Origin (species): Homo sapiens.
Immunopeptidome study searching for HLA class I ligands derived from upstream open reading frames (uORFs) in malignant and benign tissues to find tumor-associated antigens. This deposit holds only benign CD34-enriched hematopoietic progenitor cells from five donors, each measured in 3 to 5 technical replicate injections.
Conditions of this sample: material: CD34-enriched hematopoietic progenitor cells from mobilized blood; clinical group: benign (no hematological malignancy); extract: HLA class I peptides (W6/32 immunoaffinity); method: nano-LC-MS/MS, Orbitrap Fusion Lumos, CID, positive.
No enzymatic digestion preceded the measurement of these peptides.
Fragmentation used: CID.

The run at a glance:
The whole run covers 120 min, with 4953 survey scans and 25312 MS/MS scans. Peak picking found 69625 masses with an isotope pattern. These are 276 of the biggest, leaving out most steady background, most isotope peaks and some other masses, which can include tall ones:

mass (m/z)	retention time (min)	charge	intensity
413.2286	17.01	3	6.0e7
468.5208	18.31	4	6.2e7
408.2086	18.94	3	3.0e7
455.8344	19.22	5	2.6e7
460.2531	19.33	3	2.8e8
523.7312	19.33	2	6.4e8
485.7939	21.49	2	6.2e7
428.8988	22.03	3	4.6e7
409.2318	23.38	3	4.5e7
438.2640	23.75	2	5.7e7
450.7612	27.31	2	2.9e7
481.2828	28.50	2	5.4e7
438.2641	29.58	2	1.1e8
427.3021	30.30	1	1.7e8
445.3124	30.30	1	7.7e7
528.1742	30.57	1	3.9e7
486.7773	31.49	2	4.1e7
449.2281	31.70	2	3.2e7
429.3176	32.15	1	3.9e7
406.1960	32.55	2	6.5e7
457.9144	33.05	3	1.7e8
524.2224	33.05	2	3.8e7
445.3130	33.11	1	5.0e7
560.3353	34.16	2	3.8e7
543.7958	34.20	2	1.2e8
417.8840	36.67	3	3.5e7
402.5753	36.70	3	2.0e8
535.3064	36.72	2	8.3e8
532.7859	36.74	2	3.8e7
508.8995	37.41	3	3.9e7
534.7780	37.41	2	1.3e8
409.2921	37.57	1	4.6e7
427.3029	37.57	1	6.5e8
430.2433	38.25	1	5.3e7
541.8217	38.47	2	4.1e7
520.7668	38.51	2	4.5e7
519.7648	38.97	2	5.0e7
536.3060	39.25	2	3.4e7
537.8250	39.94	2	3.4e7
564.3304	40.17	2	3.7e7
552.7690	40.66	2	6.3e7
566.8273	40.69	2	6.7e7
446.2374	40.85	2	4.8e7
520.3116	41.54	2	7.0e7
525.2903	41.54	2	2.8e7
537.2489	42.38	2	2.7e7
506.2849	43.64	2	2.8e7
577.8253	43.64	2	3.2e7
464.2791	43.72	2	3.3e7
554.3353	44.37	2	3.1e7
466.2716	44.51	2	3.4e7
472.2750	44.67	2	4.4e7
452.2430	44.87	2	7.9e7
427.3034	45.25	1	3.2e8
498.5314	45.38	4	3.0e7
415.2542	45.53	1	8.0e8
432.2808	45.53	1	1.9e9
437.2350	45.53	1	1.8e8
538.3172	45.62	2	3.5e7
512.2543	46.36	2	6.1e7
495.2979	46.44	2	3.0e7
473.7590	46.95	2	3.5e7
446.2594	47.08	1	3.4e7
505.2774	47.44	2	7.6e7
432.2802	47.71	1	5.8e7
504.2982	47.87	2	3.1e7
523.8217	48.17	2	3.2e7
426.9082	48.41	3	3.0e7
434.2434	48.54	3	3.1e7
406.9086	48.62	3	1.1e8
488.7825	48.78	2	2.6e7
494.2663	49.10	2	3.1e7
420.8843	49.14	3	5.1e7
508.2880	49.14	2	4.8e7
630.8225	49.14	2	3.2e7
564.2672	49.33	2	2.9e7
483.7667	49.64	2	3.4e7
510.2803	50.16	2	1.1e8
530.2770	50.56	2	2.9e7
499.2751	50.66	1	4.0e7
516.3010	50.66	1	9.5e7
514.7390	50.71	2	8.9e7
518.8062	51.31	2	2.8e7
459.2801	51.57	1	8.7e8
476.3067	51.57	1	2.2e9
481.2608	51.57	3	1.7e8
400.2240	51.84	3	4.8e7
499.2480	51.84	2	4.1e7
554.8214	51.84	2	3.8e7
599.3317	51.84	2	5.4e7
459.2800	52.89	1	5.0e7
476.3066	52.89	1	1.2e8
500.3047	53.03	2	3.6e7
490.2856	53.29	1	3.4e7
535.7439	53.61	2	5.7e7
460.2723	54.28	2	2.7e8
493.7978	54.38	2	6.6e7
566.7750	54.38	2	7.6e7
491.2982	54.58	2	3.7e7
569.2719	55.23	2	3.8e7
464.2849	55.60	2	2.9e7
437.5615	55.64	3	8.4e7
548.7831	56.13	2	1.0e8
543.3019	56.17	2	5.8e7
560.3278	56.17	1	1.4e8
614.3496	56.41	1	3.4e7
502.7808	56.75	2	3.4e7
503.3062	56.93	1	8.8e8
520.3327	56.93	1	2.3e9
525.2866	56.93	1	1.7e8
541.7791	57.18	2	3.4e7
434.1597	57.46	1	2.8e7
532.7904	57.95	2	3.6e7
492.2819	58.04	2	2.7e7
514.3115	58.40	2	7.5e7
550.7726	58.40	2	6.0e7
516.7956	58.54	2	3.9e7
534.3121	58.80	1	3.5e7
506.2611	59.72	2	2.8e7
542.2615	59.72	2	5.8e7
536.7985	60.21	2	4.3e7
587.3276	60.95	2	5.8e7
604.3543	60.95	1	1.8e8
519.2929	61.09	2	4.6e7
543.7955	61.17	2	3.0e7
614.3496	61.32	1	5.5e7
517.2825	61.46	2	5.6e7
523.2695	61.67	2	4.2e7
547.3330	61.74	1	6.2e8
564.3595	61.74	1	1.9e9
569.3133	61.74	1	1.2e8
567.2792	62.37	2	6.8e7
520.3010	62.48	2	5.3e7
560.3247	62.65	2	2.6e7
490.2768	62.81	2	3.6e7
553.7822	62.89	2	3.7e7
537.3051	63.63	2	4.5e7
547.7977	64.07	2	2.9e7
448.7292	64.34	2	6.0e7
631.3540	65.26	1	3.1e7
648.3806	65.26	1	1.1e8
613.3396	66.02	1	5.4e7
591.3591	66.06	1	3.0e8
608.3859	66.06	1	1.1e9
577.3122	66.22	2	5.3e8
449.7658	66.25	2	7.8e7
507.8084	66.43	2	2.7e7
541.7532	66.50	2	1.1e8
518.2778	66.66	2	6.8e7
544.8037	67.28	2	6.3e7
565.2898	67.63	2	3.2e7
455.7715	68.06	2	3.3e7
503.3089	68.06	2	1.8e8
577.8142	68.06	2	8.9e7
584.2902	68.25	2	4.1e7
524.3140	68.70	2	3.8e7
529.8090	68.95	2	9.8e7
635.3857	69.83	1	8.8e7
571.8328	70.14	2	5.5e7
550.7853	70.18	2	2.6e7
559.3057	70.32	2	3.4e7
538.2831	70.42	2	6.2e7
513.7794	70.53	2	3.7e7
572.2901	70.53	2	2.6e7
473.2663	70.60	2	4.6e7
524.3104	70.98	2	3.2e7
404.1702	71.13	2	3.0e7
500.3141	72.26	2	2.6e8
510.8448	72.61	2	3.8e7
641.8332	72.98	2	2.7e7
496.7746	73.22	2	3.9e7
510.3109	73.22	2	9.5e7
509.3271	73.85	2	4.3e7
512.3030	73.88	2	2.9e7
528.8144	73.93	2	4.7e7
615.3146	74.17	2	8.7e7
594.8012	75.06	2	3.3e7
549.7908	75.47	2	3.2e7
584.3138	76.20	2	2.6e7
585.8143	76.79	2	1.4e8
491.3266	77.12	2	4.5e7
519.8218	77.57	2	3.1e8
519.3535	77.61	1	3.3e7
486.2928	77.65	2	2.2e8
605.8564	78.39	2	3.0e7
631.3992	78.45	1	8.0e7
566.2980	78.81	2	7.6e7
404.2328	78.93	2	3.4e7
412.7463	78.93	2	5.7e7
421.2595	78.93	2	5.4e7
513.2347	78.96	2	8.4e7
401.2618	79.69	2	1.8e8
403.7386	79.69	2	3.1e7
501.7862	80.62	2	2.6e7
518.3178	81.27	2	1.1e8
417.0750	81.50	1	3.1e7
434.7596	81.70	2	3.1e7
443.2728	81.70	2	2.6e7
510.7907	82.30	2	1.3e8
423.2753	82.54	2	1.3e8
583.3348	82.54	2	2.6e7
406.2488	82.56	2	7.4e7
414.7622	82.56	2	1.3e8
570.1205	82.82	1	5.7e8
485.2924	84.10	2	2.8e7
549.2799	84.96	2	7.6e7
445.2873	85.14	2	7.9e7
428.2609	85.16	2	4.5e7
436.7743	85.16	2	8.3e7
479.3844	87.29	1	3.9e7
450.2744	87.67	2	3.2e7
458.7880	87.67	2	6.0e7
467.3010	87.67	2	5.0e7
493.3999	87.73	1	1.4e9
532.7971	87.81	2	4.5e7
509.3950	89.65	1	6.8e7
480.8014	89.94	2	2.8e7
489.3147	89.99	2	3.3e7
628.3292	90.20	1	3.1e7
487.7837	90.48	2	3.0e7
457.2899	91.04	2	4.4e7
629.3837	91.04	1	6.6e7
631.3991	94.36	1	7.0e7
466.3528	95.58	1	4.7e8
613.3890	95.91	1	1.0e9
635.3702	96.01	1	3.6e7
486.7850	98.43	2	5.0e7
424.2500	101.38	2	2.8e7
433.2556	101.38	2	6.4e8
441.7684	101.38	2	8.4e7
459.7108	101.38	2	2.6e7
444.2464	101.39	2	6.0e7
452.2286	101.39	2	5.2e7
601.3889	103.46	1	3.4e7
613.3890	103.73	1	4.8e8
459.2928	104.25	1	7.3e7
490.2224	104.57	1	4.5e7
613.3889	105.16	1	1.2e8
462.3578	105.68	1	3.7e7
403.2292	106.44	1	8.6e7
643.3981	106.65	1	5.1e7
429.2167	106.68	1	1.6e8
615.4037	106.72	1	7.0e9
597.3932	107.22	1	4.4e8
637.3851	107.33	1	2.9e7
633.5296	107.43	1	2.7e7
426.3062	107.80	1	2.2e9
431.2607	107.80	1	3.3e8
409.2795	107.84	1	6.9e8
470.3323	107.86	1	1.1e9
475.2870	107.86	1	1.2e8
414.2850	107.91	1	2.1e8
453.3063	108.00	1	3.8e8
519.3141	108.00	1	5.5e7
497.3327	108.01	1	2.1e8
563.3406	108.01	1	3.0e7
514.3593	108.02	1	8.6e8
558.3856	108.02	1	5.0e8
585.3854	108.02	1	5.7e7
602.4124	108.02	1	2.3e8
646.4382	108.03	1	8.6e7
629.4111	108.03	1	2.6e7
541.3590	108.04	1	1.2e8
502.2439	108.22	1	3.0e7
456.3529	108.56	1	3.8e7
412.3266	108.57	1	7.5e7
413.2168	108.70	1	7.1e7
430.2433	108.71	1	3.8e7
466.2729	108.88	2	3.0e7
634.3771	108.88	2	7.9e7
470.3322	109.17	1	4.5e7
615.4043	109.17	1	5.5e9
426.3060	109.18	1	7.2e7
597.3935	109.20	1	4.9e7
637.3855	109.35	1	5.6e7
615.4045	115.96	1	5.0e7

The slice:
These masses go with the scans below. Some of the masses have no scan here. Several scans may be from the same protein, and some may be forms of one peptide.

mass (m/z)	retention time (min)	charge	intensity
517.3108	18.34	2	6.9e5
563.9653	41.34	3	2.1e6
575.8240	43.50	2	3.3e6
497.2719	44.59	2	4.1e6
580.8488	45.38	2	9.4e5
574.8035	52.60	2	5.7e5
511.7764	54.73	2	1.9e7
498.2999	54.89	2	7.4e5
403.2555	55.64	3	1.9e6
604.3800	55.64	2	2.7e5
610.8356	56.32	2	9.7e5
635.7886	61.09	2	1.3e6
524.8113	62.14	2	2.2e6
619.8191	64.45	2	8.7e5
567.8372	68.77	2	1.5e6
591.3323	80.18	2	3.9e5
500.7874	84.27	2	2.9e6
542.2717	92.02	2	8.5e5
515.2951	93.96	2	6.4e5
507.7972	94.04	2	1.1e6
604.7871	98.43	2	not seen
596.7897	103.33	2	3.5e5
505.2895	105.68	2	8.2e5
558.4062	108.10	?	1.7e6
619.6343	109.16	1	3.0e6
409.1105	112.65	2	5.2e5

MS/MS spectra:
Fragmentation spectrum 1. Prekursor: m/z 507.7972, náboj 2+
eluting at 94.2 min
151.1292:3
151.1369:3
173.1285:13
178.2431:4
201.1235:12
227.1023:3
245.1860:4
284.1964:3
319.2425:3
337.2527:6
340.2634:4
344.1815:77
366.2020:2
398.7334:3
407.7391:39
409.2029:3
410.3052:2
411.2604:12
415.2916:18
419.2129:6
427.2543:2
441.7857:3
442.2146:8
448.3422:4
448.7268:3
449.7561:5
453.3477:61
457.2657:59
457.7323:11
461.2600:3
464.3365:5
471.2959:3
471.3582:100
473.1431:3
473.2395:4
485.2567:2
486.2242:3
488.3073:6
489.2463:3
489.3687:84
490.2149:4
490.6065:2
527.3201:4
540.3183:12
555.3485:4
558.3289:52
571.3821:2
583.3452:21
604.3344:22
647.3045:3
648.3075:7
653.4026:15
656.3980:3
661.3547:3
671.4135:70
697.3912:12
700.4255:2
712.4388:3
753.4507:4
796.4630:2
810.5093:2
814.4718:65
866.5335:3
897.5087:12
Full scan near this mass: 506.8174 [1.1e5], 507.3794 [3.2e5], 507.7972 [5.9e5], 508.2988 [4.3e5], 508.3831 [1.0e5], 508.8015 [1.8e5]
Leading candidate: SIPIFLPEV
Match confidence: almost certain, 99%
Fragment annotation: 344.1815: y3 | 457.2657: y4 | 604.3344: y5 | 814.4718: y7 | 201.1235: b2 | 411.2604: b4 | 558.3289: b5 | 671.4135: b6 | 897.5087: b8 | 796.4630: y7-H2O | 540.3183: b5-H2O | 653.4026: b6-H2O | 173.1285: a2 | 227.1023: internal-PE | 471.2959: internal-IPIF | 697.3912: internal-PIFLPE

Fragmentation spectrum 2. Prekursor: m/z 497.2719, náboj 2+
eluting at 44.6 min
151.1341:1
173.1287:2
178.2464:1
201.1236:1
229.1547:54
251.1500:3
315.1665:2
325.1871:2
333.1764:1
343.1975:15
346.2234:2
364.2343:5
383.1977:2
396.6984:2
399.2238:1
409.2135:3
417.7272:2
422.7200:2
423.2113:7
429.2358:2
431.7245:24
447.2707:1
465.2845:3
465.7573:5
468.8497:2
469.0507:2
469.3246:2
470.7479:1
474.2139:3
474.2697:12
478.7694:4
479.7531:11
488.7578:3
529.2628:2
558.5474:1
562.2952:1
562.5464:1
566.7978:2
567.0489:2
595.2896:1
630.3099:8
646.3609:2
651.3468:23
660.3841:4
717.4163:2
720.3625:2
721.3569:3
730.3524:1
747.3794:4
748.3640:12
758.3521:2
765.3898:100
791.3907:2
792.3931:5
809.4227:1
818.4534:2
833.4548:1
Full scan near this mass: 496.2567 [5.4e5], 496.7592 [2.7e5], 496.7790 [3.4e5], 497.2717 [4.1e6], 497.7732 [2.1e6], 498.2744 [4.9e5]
Leading candidate: HLLTGENPL
Match confidence: almost certain, 99%
Fragment annotation: 229.1547: y2 | 343.1975: y3 | 529.2628: y5 | 630.3099: y6 | 251.1500: b2 | 364.2343: b3 | 465.2845: b4 | 651.3468: b6 | 765.3898: b7 | 383.1977: b7++ | 431.7245: b8++ | 325.1871: y3-H2O | 346.2234: b3-H2O | 447.2707: b4-H2O | 747.3794: b7-H2O | 748.3640: b7-NH3 | 422.7200: b8-H2O++ | 423.2113: b8-NH3++ | 488.7578: precursor-NH3++

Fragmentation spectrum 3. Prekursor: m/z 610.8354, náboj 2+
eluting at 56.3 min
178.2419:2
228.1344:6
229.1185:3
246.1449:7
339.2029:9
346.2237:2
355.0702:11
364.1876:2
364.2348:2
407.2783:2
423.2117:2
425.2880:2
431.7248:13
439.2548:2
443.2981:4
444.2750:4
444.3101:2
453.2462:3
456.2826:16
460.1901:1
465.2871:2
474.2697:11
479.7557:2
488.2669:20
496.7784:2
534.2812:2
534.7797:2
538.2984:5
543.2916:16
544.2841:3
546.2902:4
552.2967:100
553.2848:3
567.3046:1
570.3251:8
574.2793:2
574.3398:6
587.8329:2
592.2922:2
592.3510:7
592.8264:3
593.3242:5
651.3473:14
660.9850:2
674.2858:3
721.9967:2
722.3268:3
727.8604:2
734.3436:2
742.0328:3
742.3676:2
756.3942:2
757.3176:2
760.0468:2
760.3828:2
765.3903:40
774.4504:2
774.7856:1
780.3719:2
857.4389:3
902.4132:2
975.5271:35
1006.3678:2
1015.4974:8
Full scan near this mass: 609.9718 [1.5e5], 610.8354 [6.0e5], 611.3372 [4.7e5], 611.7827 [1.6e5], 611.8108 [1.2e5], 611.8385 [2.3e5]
Relative to scan 2, the neutral mass is about 227.13 Da heavier. Shared peaks include that scan's b3, b4, b6, b7 and b8++. Shifted by that mass: scan 2's y2 to 456.2826 (y4 here), y3 to 570.3251 (y5 here), y5 to 756.3942 (y7 here), y6 to 857.4389 (y8 here).
Leading candidate: HLLTGENPLQV
Match confidence: almost certain, 99%
Fragment annotation: 246.1449: y2 | 456.2826: y4 | 570.3251: y5 | 756.3942: y7 | 857.4389: y8 | 364.2348: b3 | 465.2871: b4 | 651.3473: b6 | 765.3903: b7 | 431.7248: b8++ | 975.5271: b9 | 488.2669: b9++ | 552.2967: b10++ | 228.1344: y2-H2O | 229.1185: y2-NH3 | 439.2548: y4-NH3 | 346.2237: b3-H2O | 423.2117: b8-NH3++ | 479.7557: b9-NH3++ | 543.2916: b10-H2O++ | 339.2029: internal-PLQ | 453.2462: internal-NPLQ

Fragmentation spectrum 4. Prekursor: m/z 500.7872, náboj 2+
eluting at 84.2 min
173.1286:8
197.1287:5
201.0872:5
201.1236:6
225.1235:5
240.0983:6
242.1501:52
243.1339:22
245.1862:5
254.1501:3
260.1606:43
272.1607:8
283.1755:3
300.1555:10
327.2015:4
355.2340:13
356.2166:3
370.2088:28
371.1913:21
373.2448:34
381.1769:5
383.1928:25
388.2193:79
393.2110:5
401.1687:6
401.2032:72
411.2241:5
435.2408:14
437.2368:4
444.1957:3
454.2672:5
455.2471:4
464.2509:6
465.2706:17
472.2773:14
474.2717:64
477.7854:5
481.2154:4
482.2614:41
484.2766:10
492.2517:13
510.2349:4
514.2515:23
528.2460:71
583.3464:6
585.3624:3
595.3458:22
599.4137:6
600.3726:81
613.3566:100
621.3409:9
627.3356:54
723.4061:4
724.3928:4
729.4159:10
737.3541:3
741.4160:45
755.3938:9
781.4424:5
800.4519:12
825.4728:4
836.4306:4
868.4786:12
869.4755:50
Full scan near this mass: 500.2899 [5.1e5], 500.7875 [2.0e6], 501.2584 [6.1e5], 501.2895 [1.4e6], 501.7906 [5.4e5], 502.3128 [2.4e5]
Leading candidate: SLAEVLQQL
Match confidence: almost certain, 99%
Fragment annotation: 260.1606: y2 | 388.2193: y3 | 600.3726: y5 | 729.4159: y6 | 800.4519: y7 | 201.1236: b2 | 272.1607: b3 | 401.2032: b4 | 613.3566: b6 | 741.4160: b7 | 869.4755: b8 | 242.1501: y2-H2O | 243.1339: y2-NH3 | 370.2088: y3-H2O | 371.1913: y3-NH3 | 484.2766: y4-NH3 | 583.3464: y5-NH3 | 254.1501: b3-H2O | 383.1928: b4-H2O | 482.2614: b5-H2O | 595.3458: b6-H2O | 723.4061: b7-H2O | 724.3928: b7-NH3 | 173.1286: a2 | 585.3624: a6 | 201.0872: internal-AE | 300.1555: internal-AEV
Likely co-fragmented peptide: VFAGVFNTF (2+, m/z 501.26): 381.1769: y3 | 474.2717: b5 | 528.2460: y4 | 621.3409: b6 | 836.4306: b8

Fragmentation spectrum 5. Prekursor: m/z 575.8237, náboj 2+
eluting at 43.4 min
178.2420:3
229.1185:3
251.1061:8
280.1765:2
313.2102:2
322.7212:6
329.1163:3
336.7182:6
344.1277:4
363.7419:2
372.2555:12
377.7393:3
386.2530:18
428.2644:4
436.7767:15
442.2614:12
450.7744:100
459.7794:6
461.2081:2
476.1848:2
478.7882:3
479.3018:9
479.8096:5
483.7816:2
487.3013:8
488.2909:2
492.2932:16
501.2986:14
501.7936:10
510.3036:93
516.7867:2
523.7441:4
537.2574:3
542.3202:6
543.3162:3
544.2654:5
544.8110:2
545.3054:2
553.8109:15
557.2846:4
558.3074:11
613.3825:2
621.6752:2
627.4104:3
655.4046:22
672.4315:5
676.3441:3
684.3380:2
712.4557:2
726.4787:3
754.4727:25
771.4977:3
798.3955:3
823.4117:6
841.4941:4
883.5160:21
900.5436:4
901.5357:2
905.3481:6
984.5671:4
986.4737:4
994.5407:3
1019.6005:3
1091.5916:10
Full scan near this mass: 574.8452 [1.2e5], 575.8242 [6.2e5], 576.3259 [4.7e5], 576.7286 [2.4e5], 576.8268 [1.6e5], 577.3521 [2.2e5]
Leading candidate: RRVFIVETM
Match confidence: almost certain, 99%
Fragment annotation: 251.1061: y2 | 994.5407: y8 | 313.2102: b2 | 280.1765: b4++ | 672.4315: b5 | 336.7182: b5++ | 771.4977: b6 | 386.2530: b6++ | 900.5436: b7 | 450.7744: b7++ | 501.2986: b8++ | 461.2081: y4-H2O | 542.3202: b4-NH3 | 655.4046: b5-NH3 | 754.4727: b6-NH3 | 377.7393: b6-NH3++ | 883.5160: b7-NH3 | 442.2614: b7-NH3++ | 984.5671: b8-NH3 | 492.2932: b8-H2O++ | 229.1185: internal-VE

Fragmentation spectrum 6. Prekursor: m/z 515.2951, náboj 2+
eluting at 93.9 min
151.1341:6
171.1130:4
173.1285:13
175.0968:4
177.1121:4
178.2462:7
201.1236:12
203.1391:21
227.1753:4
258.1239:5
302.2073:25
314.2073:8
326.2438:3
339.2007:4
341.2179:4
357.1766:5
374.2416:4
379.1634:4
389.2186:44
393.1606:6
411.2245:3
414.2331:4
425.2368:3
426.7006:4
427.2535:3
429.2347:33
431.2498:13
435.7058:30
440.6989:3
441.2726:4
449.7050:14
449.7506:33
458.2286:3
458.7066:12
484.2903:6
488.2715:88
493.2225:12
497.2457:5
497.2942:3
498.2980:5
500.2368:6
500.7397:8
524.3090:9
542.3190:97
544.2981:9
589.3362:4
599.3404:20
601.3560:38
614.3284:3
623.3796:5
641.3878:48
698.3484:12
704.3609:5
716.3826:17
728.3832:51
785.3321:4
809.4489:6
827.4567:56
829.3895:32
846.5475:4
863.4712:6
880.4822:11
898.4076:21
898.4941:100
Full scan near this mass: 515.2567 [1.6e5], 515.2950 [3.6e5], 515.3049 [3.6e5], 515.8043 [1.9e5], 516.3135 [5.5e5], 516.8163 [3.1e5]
Leading candidate: SLLDLGEVAL
Match confidence: almost certain, 99%
Fragment annotation: 203.1391: y2 | 302.2073: y3 | 431.2498: y4 | 488.2715: y5 | 601.3560: y6 | 716.3826: y7 | 201.1236: b2 | 314.2073: b3 | 429.2347: b4 | 542.3190: b5 | 599.3404: b6 | 728.3832: b7 | 827.4567: b8 | 898.4941: b9 | 411.2245: b4-H2O | 524.3090: b5-H2O | 809.4489: b8-H2O | 880.4822: b9-H2O | 173.1285: a2 | 171.1130: internal-LG | 357.1766: internal-GEVA
Likely co-fragmented peptide: ILVDTVWAL (2+, m/z 515.30): 227.1753: b2 | 326.2438: b3 | 389.2186: y3 | 441.2726: b4 | 589.3362: y5 | 641.3878: b6 | 704.3609: y6

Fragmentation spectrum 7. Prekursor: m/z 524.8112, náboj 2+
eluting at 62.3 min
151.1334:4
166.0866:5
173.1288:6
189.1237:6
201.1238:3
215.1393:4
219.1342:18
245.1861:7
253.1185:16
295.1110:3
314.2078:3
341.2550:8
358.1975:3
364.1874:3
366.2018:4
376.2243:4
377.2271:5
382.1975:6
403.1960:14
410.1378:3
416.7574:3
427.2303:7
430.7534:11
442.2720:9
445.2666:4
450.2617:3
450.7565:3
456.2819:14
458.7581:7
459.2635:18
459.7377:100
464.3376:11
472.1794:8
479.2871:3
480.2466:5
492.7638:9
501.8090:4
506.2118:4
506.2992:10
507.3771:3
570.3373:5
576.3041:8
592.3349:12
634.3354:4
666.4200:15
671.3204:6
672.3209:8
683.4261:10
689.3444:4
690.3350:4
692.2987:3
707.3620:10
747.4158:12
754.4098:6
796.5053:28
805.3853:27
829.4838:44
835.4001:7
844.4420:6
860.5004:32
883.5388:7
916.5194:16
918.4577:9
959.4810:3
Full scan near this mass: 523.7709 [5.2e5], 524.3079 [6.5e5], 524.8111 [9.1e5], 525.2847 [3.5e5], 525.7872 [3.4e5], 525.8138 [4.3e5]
Leading candidate: LRSNVLLSF
Match confidence: more likely than not, 75%
Alternatives: something unlisted, less likely, 25%
Fragment annotation: 166.0866: y1 | 253.1185: y2 | 366.2018: y3 | 479.2871: y4 | 570.3373: b5 | 683.4261: b6 | 796.5053: b7 | 883.5388: b8 | 442.2720: b8++ | 459.2635: y8-H2O++

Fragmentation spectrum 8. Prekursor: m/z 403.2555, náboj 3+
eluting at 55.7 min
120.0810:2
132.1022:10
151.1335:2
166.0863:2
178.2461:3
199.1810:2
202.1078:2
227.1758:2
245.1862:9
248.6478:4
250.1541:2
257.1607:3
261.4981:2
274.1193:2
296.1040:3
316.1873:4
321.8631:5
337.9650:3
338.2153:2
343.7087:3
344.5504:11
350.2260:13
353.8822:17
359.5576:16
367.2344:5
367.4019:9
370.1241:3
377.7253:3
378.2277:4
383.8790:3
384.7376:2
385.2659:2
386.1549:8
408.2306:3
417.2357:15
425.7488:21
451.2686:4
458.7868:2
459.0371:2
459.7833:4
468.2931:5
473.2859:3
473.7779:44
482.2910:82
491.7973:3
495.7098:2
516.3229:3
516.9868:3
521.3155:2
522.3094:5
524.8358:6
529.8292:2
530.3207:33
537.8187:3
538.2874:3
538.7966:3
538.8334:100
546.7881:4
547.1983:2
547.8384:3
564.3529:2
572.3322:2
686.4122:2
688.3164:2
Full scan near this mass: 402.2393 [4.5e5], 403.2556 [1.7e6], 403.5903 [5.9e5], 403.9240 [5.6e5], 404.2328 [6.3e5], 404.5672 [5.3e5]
Leading candidate: KRLDLSHLLL
Match confidence: highly likely, 90%
Fragment annotation: 132.1022: y1 | 245.1862: y2 | 257.1607: b4++ | 425.7488: b7++ | 482.2910: b8++ | 538.8334: b9++ | 227.1758: y2-H2O | 564.3529: y5-H2O | 248.6478: b4-NH3++ | 417.2357: b7-NH3++ | 473.2859: b8-H2O++ | 473.7779: b8-NH3++ | 529.8292: b9-H2O++ | 530.3207: b9-NH3++ | 451.2686: internal-LSHL

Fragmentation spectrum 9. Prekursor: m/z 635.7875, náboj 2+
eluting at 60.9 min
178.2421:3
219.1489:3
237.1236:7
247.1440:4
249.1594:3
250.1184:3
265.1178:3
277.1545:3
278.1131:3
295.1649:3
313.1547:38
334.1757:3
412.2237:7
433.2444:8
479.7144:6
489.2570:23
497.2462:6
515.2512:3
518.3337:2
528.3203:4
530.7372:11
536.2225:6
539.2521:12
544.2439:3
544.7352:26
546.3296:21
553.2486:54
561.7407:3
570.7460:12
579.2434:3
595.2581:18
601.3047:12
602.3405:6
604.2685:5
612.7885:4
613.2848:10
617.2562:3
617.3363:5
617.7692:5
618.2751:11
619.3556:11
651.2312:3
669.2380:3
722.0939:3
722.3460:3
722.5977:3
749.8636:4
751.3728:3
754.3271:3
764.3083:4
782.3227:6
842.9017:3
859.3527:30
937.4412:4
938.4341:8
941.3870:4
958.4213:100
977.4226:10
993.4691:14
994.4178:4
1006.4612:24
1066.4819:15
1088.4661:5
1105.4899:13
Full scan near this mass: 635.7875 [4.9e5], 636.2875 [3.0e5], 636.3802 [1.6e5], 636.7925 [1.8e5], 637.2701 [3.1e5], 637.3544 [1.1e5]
Leading candidate: NYNQHAMVFF
Match confidence: almost certain, 99%
Fragment annotation: 313.1547: y2 | 412.2237: y3 | 993.4691: y8 | 278.1131: b2 | 859.3527: b7 | 958.4213: b8 | 479.7144: b8++ | 1105.4899: b9 | 553.2486: b9++ | 941.3870: b8-NH3 | 1088.4661: b9-NH3 | 544.2439: b9-H2O++ | 544.7352: b9-NH3++ | 250.1184: a2 | 219.1489: internal-VF-CO | 247.1440: internal-VF

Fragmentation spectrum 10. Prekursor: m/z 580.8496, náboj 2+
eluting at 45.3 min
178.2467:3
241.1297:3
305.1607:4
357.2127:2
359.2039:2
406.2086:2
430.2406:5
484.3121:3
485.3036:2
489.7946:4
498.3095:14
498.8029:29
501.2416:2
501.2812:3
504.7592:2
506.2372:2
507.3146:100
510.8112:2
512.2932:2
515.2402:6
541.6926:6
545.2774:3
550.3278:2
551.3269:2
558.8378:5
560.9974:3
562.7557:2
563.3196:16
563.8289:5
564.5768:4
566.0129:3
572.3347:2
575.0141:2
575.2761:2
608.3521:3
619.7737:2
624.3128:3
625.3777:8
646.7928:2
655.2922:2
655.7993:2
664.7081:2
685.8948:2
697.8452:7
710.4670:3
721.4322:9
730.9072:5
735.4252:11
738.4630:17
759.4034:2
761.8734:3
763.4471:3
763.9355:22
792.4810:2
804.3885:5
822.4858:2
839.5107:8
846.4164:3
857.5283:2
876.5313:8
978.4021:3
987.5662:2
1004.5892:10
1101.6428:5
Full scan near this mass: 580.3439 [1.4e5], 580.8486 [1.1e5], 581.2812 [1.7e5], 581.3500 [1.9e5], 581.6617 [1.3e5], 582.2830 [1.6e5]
Leading candidate: RQLNLITRF
Match confidence: almost certain, 99%
Fragment annotation: 763.4471: y6 | 876.5313: y7 | 1004.5892: y8 | 512.2932: b4 | 625.3777: b5 | 738.4630: b6 | 839.5107: b7 | 498.3095: b8++ | 305.1607: y2-NH3 | 406.2086: y3-NH3 | 987.5662: y8-NH3 | 608.3521: b5-NH3 | 721.4322: b6-NH3 | 822.4858: b7-NH3 | 489.7946: b8-NH3++ | 710.4670: a6 | 572.3347: precursor-NH3++

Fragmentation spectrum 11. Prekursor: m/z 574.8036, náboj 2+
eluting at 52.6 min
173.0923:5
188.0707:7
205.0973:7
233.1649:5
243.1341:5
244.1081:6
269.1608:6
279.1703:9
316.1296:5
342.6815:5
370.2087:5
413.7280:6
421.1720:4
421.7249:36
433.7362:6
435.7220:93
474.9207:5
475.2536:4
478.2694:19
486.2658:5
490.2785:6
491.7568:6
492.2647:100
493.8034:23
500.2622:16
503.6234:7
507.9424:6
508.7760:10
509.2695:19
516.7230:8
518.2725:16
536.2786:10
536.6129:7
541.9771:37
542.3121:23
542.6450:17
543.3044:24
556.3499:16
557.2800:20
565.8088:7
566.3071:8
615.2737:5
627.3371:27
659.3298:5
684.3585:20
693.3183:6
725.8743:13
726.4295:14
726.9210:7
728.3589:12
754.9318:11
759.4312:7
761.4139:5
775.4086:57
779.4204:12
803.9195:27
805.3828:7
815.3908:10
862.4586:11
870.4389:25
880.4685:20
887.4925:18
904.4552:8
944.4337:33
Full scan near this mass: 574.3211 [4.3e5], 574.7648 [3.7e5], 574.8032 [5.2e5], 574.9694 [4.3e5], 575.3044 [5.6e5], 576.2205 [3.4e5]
Leading candidate: ARVYHGWLF
Match confidence: almost certain, 99%
Fragment annotation: 279.1703: y2 | 659.3298: y5 | 490.2785: b4 | 627.3371: b5 | 684.3585: b6 | 342.6815: b6++ | 870.4389: b7 | 435.7220: b7++ | 492.2647: b8++

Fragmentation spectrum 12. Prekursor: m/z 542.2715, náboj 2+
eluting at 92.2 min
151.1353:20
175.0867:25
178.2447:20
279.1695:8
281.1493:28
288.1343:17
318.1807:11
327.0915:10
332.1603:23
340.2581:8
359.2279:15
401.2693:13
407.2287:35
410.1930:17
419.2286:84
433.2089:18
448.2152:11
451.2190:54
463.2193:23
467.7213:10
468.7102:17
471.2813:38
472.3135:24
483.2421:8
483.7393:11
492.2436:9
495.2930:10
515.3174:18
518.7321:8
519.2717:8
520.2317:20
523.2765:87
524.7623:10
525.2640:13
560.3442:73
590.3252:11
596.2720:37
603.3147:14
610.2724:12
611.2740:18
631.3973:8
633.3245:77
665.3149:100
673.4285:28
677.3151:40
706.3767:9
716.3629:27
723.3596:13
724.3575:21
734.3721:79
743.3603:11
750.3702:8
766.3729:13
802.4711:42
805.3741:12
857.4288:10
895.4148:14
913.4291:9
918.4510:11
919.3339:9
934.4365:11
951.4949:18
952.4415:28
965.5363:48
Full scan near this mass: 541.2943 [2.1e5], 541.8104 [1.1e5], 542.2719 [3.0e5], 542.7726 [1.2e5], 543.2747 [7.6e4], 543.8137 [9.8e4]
Leading candidate: VSFEDVAVAF
Match confidence: highly likely, 85%
Alternatives: something unlisted, less likely, 15%
Fragment annotation: 407.2287: y4 | 750.3702: y7 | 463.2193: b4 | 677.3151: b6 | 918.4510: b9 | 318.1807: y3-H2O | 603.3147: y6-H2O

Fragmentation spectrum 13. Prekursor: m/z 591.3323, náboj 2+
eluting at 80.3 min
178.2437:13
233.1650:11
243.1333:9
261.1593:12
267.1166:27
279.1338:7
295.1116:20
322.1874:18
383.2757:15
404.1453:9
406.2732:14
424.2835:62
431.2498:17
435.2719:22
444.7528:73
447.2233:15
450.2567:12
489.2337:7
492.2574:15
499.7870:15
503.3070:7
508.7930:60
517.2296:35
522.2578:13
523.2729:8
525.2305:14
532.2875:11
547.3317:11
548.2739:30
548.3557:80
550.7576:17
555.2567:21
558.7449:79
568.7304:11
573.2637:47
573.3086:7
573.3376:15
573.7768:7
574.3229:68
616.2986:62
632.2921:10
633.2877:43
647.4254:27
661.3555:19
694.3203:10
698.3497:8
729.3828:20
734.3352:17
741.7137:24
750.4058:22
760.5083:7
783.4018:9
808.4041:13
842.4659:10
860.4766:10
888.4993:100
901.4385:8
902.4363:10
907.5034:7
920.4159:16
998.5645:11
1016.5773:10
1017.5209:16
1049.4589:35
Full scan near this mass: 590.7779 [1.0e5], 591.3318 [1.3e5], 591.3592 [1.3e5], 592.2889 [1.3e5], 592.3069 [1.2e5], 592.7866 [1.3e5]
Leading candidate: EEYLVIIRF
Match confidence: almost certain, 99%
Fragment annotation: 322.1874: y2 | 435.2719: y3 | 548.3557: y4 | 647.4254: y5 | 760.5083: y6 | 860.4766: b7 | 1016.5773: b8 | 508.7930: b8++ | 404.1453: b3-H2O | 517.2296: b4-H2O | 616.2986: b5-H2O | 729.3828: b6-H2O | 842.4659: b7-H2O | 998.5645: b8-H2O | 499.7870: b8-H2O++ | 383.2757: internal-IIR

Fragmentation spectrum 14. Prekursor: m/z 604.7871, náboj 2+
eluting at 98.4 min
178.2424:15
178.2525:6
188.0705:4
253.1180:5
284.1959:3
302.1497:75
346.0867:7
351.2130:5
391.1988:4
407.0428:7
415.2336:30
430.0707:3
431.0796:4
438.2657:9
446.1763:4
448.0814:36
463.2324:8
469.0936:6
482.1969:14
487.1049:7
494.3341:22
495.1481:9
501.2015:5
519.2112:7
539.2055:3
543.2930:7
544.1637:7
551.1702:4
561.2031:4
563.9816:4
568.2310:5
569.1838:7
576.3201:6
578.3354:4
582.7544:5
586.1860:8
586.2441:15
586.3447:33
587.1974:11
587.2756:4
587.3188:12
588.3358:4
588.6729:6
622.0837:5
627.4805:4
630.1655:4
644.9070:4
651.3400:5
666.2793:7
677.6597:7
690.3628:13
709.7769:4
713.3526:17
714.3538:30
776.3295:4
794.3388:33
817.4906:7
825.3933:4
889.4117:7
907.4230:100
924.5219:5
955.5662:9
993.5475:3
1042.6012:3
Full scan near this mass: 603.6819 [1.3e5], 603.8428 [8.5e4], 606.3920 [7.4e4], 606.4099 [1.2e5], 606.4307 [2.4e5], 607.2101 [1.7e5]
Leading candidate: EEM(ox)IFQIPW
Match confidence: almost certain, 99%
Fragment annotation: 302.1497: y2 | 415.2336: y3 | 543.2930: y4 | 690.3628: y5 | 519.2112: b4 | 666.2793: b5 | 794.3388: b6 | 907.4230: b7 | 501.2015: b4-H2O | 776.3295: b6-H2O | 889.4117: b7-H2O

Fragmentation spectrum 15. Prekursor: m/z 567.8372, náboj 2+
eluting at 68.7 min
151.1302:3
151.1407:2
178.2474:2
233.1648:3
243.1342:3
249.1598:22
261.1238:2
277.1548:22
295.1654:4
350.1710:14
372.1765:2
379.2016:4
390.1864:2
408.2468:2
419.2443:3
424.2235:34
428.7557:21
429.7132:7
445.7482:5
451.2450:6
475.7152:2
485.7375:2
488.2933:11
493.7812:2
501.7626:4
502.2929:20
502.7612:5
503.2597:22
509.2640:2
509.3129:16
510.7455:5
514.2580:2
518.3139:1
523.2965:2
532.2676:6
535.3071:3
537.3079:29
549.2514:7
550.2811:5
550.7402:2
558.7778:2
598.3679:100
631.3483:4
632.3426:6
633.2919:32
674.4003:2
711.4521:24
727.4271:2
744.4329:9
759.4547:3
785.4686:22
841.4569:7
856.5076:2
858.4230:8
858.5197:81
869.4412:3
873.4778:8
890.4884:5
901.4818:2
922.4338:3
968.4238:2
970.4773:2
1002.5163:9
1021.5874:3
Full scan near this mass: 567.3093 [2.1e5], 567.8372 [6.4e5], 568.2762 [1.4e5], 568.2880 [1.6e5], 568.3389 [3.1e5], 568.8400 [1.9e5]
Leading candidate: IYFIPRNVI
Match confidence: almost certain, 99%
Fragment annotation: 598.3679: y5 | 711.4521: y6 | 858.5197: y7 | 1021.5874: y8 | 277.1548: b2 | 424.2235: b3 | 537.3079: b4 | 502.2929: b8++ | 493.7812: b8-NH3++ | 249.1598: a2 | 509.3129: a4

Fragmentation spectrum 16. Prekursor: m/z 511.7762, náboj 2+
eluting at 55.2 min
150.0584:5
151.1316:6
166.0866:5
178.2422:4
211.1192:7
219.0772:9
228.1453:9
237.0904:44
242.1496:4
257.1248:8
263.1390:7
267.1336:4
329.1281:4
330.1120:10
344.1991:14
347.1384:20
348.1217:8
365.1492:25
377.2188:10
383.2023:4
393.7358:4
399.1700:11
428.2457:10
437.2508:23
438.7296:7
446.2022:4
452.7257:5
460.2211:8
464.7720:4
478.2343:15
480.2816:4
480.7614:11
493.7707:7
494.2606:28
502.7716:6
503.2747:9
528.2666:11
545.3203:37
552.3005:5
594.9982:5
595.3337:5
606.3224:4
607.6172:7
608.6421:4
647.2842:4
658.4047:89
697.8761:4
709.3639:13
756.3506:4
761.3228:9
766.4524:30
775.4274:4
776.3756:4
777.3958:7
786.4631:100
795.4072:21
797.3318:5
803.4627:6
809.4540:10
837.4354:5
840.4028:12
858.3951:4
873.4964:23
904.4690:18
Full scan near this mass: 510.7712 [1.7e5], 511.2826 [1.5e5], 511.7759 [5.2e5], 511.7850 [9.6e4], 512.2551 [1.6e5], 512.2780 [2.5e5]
Leading candidate: ARFGLIQSM
Match confidence: almost certain, 99%
Fragment annotation: 150.0584: y1 | 237.0904: y2 | 365.1492: y3 | 478.2343: y4 | 795.4072: y7 | 228.1453: b2 | 545.3203: b5 | 658.4047: b6 | 786.4631: b7 | 393.7358: b7++ | 873.4964: b8 | 437.2508: b8++ | 219.0772: y2-H2O | 347.1384: y3-H2O | 348.1217: y3-NH3 | 460.2211: y4-H2O | 777.3958: y7-H2O | 211.1192: b2-NH3 | 428.2457: b8-H2O++ | 502.7716: precursor-H2O++ | 242.1496: internal-IQ

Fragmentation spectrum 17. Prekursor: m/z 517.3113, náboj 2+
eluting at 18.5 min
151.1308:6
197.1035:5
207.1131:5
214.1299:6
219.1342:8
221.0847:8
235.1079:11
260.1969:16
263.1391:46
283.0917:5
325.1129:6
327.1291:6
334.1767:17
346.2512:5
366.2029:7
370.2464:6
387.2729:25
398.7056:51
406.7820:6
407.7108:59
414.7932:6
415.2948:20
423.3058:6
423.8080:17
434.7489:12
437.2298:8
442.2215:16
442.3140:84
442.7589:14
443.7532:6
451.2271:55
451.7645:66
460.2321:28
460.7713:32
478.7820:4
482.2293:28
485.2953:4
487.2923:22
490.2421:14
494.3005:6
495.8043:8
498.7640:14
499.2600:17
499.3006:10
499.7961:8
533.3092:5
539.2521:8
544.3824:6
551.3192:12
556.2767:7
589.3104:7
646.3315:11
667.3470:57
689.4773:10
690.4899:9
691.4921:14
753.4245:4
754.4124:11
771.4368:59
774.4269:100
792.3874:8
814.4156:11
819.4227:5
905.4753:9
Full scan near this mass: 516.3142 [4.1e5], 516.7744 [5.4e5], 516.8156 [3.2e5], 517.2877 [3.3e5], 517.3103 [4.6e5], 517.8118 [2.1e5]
Leading candidate: GRFEVGKKI
Match confidence: almost certain, 99%
Fragment annotation: 260.1969: y2 | 544.3824: y5 | 214.1299: b2 | 490.2421: b4 | 589.3104: b5 | 646.3315: b6 | 774.4269: b7 | 451.7645: b8++ | 197.1035: b2-NH3 | 442.7589: b8-H2O++
Likely co-fragmented peptide: GRMHGKFSL (2+, m/z 516.77): 219.1342: y2 | 366.2029: y3 | 482.2293: b4 | 494.3005: y4 | 539.2521: b5 | 551.3192: y5 | 667.3470: b6 | 814.4156: b7 | 819.4227: y7

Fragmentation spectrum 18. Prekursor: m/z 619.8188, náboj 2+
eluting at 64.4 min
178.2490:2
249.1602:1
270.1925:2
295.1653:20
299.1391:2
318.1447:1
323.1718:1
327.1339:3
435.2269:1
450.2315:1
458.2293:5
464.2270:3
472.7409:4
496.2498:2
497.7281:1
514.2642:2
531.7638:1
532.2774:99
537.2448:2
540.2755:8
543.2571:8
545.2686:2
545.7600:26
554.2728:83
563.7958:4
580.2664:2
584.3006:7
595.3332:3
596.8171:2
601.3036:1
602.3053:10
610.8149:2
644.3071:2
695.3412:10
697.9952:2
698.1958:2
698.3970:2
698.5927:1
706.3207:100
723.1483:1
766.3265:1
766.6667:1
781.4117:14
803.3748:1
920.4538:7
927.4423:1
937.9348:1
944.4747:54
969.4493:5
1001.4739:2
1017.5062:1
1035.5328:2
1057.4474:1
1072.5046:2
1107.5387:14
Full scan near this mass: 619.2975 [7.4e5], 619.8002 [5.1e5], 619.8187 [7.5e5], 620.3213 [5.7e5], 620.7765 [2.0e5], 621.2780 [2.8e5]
Leading candidate: RLPNNWYYI
Match confidence: almost certain, 99%
Fragment annotation: 295.1653: y2 | 458.2293: y3 | 644.3071: y4 | 969.4493: y7 | 270.1925: b2 | 595.3332: b5 | 781.4117: b6 | 944.4747: b7 | 472.7409: b7++ | 1107.5387: b8 | 554.2728: b8++ | 927.4423: b7-NH3 | 464.2270: b7-NH3++ | 545.2686: b8-H2O++ | 545.7600: b8-NH3++ | 610.8149: precursor-H2O++ | 299.1391: internal-YY-CO | 327.1339: internal-YY
Likely co-fragmented peptide: GYPPQYPPTAF (2+, m/z 619.30): 318.1447: b3 | 435.2269: y4 | 532.2774: y5 | 543.2571: b5 | 695.3412: y6 | 706.3207: b6 | 803.3748: b7 | 920.4538: y8 | 1001.4739: b9 | 1017.5062: y9 | 1072.5046: b10

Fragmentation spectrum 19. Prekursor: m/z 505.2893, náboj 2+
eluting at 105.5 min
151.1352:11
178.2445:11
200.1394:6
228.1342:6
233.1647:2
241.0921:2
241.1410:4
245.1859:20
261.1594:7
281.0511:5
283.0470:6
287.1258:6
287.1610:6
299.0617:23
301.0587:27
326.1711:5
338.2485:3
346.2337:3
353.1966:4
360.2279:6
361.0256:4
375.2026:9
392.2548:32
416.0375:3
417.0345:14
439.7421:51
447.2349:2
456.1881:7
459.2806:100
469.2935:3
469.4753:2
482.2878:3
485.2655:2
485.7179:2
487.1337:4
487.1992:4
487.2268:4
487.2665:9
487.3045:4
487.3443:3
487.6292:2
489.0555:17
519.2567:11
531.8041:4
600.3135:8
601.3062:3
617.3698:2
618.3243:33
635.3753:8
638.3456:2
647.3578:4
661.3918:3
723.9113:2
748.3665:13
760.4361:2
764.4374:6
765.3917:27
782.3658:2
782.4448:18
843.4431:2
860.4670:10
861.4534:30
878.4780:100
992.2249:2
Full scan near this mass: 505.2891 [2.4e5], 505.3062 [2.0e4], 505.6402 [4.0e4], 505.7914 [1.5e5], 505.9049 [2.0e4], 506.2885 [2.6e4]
Leading candidate: NLFGSVFLI
Match confidence: almost certain, 99%
Fragment annotation: 245.1859: y2 | 392.2548: y3 | 635.3753: y6 | 782.4448: y7 | 228.1342: b2 | 375.2026: b3 | 519.2567: b5 | 618.3243: b6 | 765.3917: b7 | 878.4780: b8 | 617.3698: y6-H2O | 764.4374: y7-H2O | 600.3135: b6-H2O | 748.3665: b7-NH3 | 860.4670: b8-H2O | 861.4534: b8-NH3 | 200.1394: a2 | 233.1647: internal-LF-CO | 261.1594: internal-LF | 360.2279: internal-VFL

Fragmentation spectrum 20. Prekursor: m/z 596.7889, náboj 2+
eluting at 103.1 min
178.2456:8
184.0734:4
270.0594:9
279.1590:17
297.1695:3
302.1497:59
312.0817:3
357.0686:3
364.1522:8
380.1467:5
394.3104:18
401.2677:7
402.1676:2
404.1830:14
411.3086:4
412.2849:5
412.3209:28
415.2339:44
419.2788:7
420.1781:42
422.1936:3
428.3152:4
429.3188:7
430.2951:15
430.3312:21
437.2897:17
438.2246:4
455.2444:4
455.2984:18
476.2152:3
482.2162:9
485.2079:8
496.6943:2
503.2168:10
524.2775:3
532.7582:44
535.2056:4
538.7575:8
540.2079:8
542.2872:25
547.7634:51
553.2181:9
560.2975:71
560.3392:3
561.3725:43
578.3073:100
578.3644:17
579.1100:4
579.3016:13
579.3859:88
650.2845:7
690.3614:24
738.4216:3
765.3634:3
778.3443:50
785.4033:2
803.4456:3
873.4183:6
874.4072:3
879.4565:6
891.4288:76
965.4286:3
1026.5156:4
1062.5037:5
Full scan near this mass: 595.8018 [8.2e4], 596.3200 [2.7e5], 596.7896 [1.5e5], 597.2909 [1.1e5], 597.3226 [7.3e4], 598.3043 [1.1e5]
Compared with scan 14, the neutral mass is about 16.00 Da lighter. Shared peaks include that scan's y2, y3 and y5. Shifted by that mass: scan 14's b4 to 503.2168, b5 to 650.2845, b6 to 778.3443, b7 to 891.4288.
Leading candidate: EEMIFQIPW
Match confidence: almost certain, 99%
Fragment annotation: 302.1497: y2 | 415.2339: y3 | 690.3614: y5 | 803.4456: y6 | 503.2168: b4 | 650.2845: b5 | 778.3443: b6 | 891.4288: b7 | 485.2079: b4-H2O | 873.4183: b7-H2O | 874.4072: b7-NH3

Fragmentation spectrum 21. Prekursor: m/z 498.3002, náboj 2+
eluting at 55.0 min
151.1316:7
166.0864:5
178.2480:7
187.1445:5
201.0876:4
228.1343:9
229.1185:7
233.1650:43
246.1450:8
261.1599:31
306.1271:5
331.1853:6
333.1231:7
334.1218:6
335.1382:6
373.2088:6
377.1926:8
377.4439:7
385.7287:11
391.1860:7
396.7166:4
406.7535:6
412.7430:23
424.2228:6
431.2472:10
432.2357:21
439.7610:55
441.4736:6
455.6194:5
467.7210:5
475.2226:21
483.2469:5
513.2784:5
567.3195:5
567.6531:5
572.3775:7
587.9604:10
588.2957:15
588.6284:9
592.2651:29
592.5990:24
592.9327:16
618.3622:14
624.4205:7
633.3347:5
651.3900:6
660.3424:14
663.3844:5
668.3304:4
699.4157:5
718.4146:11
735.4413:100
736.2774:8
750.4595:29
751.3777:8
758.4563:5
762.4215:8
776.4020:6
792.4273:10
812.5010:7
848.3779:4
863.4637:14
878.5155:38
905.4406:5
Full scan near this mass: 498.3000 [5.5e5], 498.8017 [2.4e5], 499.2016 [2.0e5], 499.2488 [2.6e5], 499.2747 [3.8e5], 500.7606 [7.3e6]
Leading candidate: FLYKVVQV
Match confidence: almost certain, 99%
Fragment annotation: 246.1450: y2 | 572.3775: y5 | 735.4413: y6 | 261.1599: b2 | 424.2228: b3 | 651.3900: b5 | 750.4595: b6 | 878.5155: b7 | 439.7610: b7++ | 228.1343: y2-H2O | 229.1185: y2-NH3 | 718.4146: y6-NH3 | 431.2472: b7-NH3++ | 233.1650: a2

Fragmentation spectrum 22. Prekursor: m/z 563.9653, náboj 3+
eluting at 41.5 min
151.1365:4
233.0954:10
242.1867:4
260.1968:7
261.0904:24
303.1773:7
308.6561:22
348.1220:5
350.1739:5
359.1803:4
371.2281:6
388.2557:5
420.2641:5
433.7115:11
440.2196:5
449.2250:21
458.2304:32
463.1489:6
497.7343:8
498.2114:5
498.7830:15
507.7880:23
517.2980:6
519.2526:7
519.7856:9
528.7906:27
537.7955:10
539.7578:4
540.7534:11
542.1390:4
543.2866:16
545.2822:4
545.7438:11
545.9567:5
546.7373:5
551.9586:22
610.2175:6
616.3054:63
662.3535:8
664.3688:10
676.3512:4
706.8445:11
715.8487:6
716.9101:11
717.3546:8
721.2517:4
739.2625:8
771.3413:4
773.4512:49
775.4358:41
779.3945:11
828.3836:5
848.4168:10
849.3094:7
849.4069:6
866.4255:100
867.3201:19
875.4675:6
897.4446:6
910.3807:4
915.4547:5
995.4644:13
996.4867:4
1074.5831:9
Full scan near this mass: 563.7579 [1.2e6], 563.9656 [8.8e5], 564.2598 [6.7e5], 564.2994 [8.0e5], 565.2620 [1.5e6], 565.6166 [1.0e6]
Leading candidate: IKEFGSLPTTPSEQR
Match confidence: almost certain, 98%
Fragment annotation: 303.1773: y2 | 519.2526: y4 | 616.3054: y5 | 308.6561: y5++ | 717.3546: y6 | 359.1803: y6++ | 915.4547: y8 | 458.2304: y8++ | 242.1867: b2 | 371.2281: b3 | 662.3535: b6 | 775.4358: b7 | 1074.5831: b10 | 537.7955: b10++ | 350.1739: y6-H2O++ | 897.4446: y8-H2O | 449.2250: y8-H2O++ | 715.8487: y13-H2O++ | 528.7906: b10-H2O++

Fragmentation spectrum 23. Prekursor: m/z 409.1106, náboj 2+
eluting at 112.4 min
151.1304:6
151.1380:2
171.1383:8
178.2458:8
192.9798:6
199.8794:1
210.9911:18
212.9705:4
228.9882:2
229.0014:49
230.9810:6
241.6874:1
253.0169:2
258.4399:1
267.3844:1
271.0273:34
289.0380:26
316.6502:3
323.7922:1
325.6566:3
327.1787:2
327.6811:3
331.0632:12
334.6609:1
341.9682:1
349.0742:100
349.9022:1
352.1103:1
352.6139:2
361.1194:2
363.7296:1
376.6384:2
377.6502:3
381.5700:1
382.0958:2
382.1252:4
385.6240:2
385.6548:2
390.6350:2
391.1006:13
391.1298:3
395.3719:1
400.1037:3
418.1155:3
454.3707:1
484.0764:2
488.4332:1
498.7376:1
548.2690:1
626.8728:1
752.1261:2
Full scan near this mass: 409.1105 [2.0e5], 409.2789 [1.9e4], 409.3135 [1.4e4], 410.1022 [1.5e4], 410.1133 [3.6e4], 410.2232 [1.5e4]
Leading candidate: unidentified

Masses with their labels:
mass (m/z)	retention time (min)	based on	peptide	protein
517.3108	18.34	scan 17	GRFEVGKKI	UBE2J1
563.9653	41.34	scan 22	IKEFGSLPTTPSEQR	STX7
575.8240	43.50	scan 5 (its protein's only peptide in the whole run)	RRVFIVETM	PFKL (rests on one peptide)
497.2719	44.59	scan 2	HLLTGENPL	RPS5
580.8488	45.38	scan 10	RQLNLITRF	NLRC5
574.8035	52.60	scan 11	ARVYHGWLF	SLA
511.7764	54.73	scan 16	ARFGLIQSM	IST1
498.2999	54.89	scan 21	FLYKVVQV	AP1M1
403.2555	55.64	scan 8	KRLDLSHLLL	NLRC5
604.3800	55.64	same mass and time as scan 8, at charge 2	KRLDLSHLLL	NLRC5
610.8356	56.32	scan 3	HLLTGENPLQV	RPS5
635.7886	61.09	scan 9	NYNQHAMVFF	LCN2
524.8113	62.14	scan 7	LRSNVLLSF (uncertain)	TSC2, if the peptide is right
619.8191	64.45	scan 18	RLPNNWYYI	SLA
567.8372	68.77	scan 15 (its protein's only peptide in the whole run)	IYFIPRNVI	RSBN1 (rests on one peptide)
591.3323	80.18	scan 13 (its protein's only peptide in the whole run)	EEYLVIIRF	CIAO2A (rests on one peptide)
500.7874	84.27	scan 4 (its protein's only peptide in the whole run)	SLAEVLQQL	RETSAT (rests on one peptide)
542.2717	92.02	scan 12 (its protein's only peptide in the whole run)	VSFEDVAVAF	ZNF670 (rests on one peptide)
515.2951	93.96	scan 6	SLLDLGEVAL	NLRC5
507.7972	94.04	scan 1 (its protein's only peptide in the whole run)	SIPIFLPEV	NDUFA10 (rests on one peptide)
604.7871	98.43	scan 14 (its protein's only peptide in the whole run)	EEM(ox)IFQIPW	IRF1 (rests on one peptide)
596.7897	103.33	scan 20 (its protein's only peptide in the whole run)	EEMIFQIPW	IRF1 (rests on one peptide)
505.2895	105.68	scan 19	NLFGSVFLI	FPR2 (or a close relative)
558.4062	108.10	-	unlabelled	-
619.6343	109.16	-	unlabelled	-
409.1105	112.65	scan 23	unlabelled	-

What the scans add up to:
- Scans 2 and 3: 2 peptides of Small ribosomal subunit protein uS7 (RPS5, P46782). These scans cover residues 101-111 of its 204 residues.
- Scans 6, 8 and 10: 3 peptides of Protein NLRC5 (NLRC5, Q86WI3). These scans cover residues 262-270, 456-465 and 1553-1562 of its 1866 residues.
- Scans 11 and 18: 2 peptides of Src-like-adapter (SLA, Q13239). These scans cover residues 78-86 and 136-144 of its 276 residues.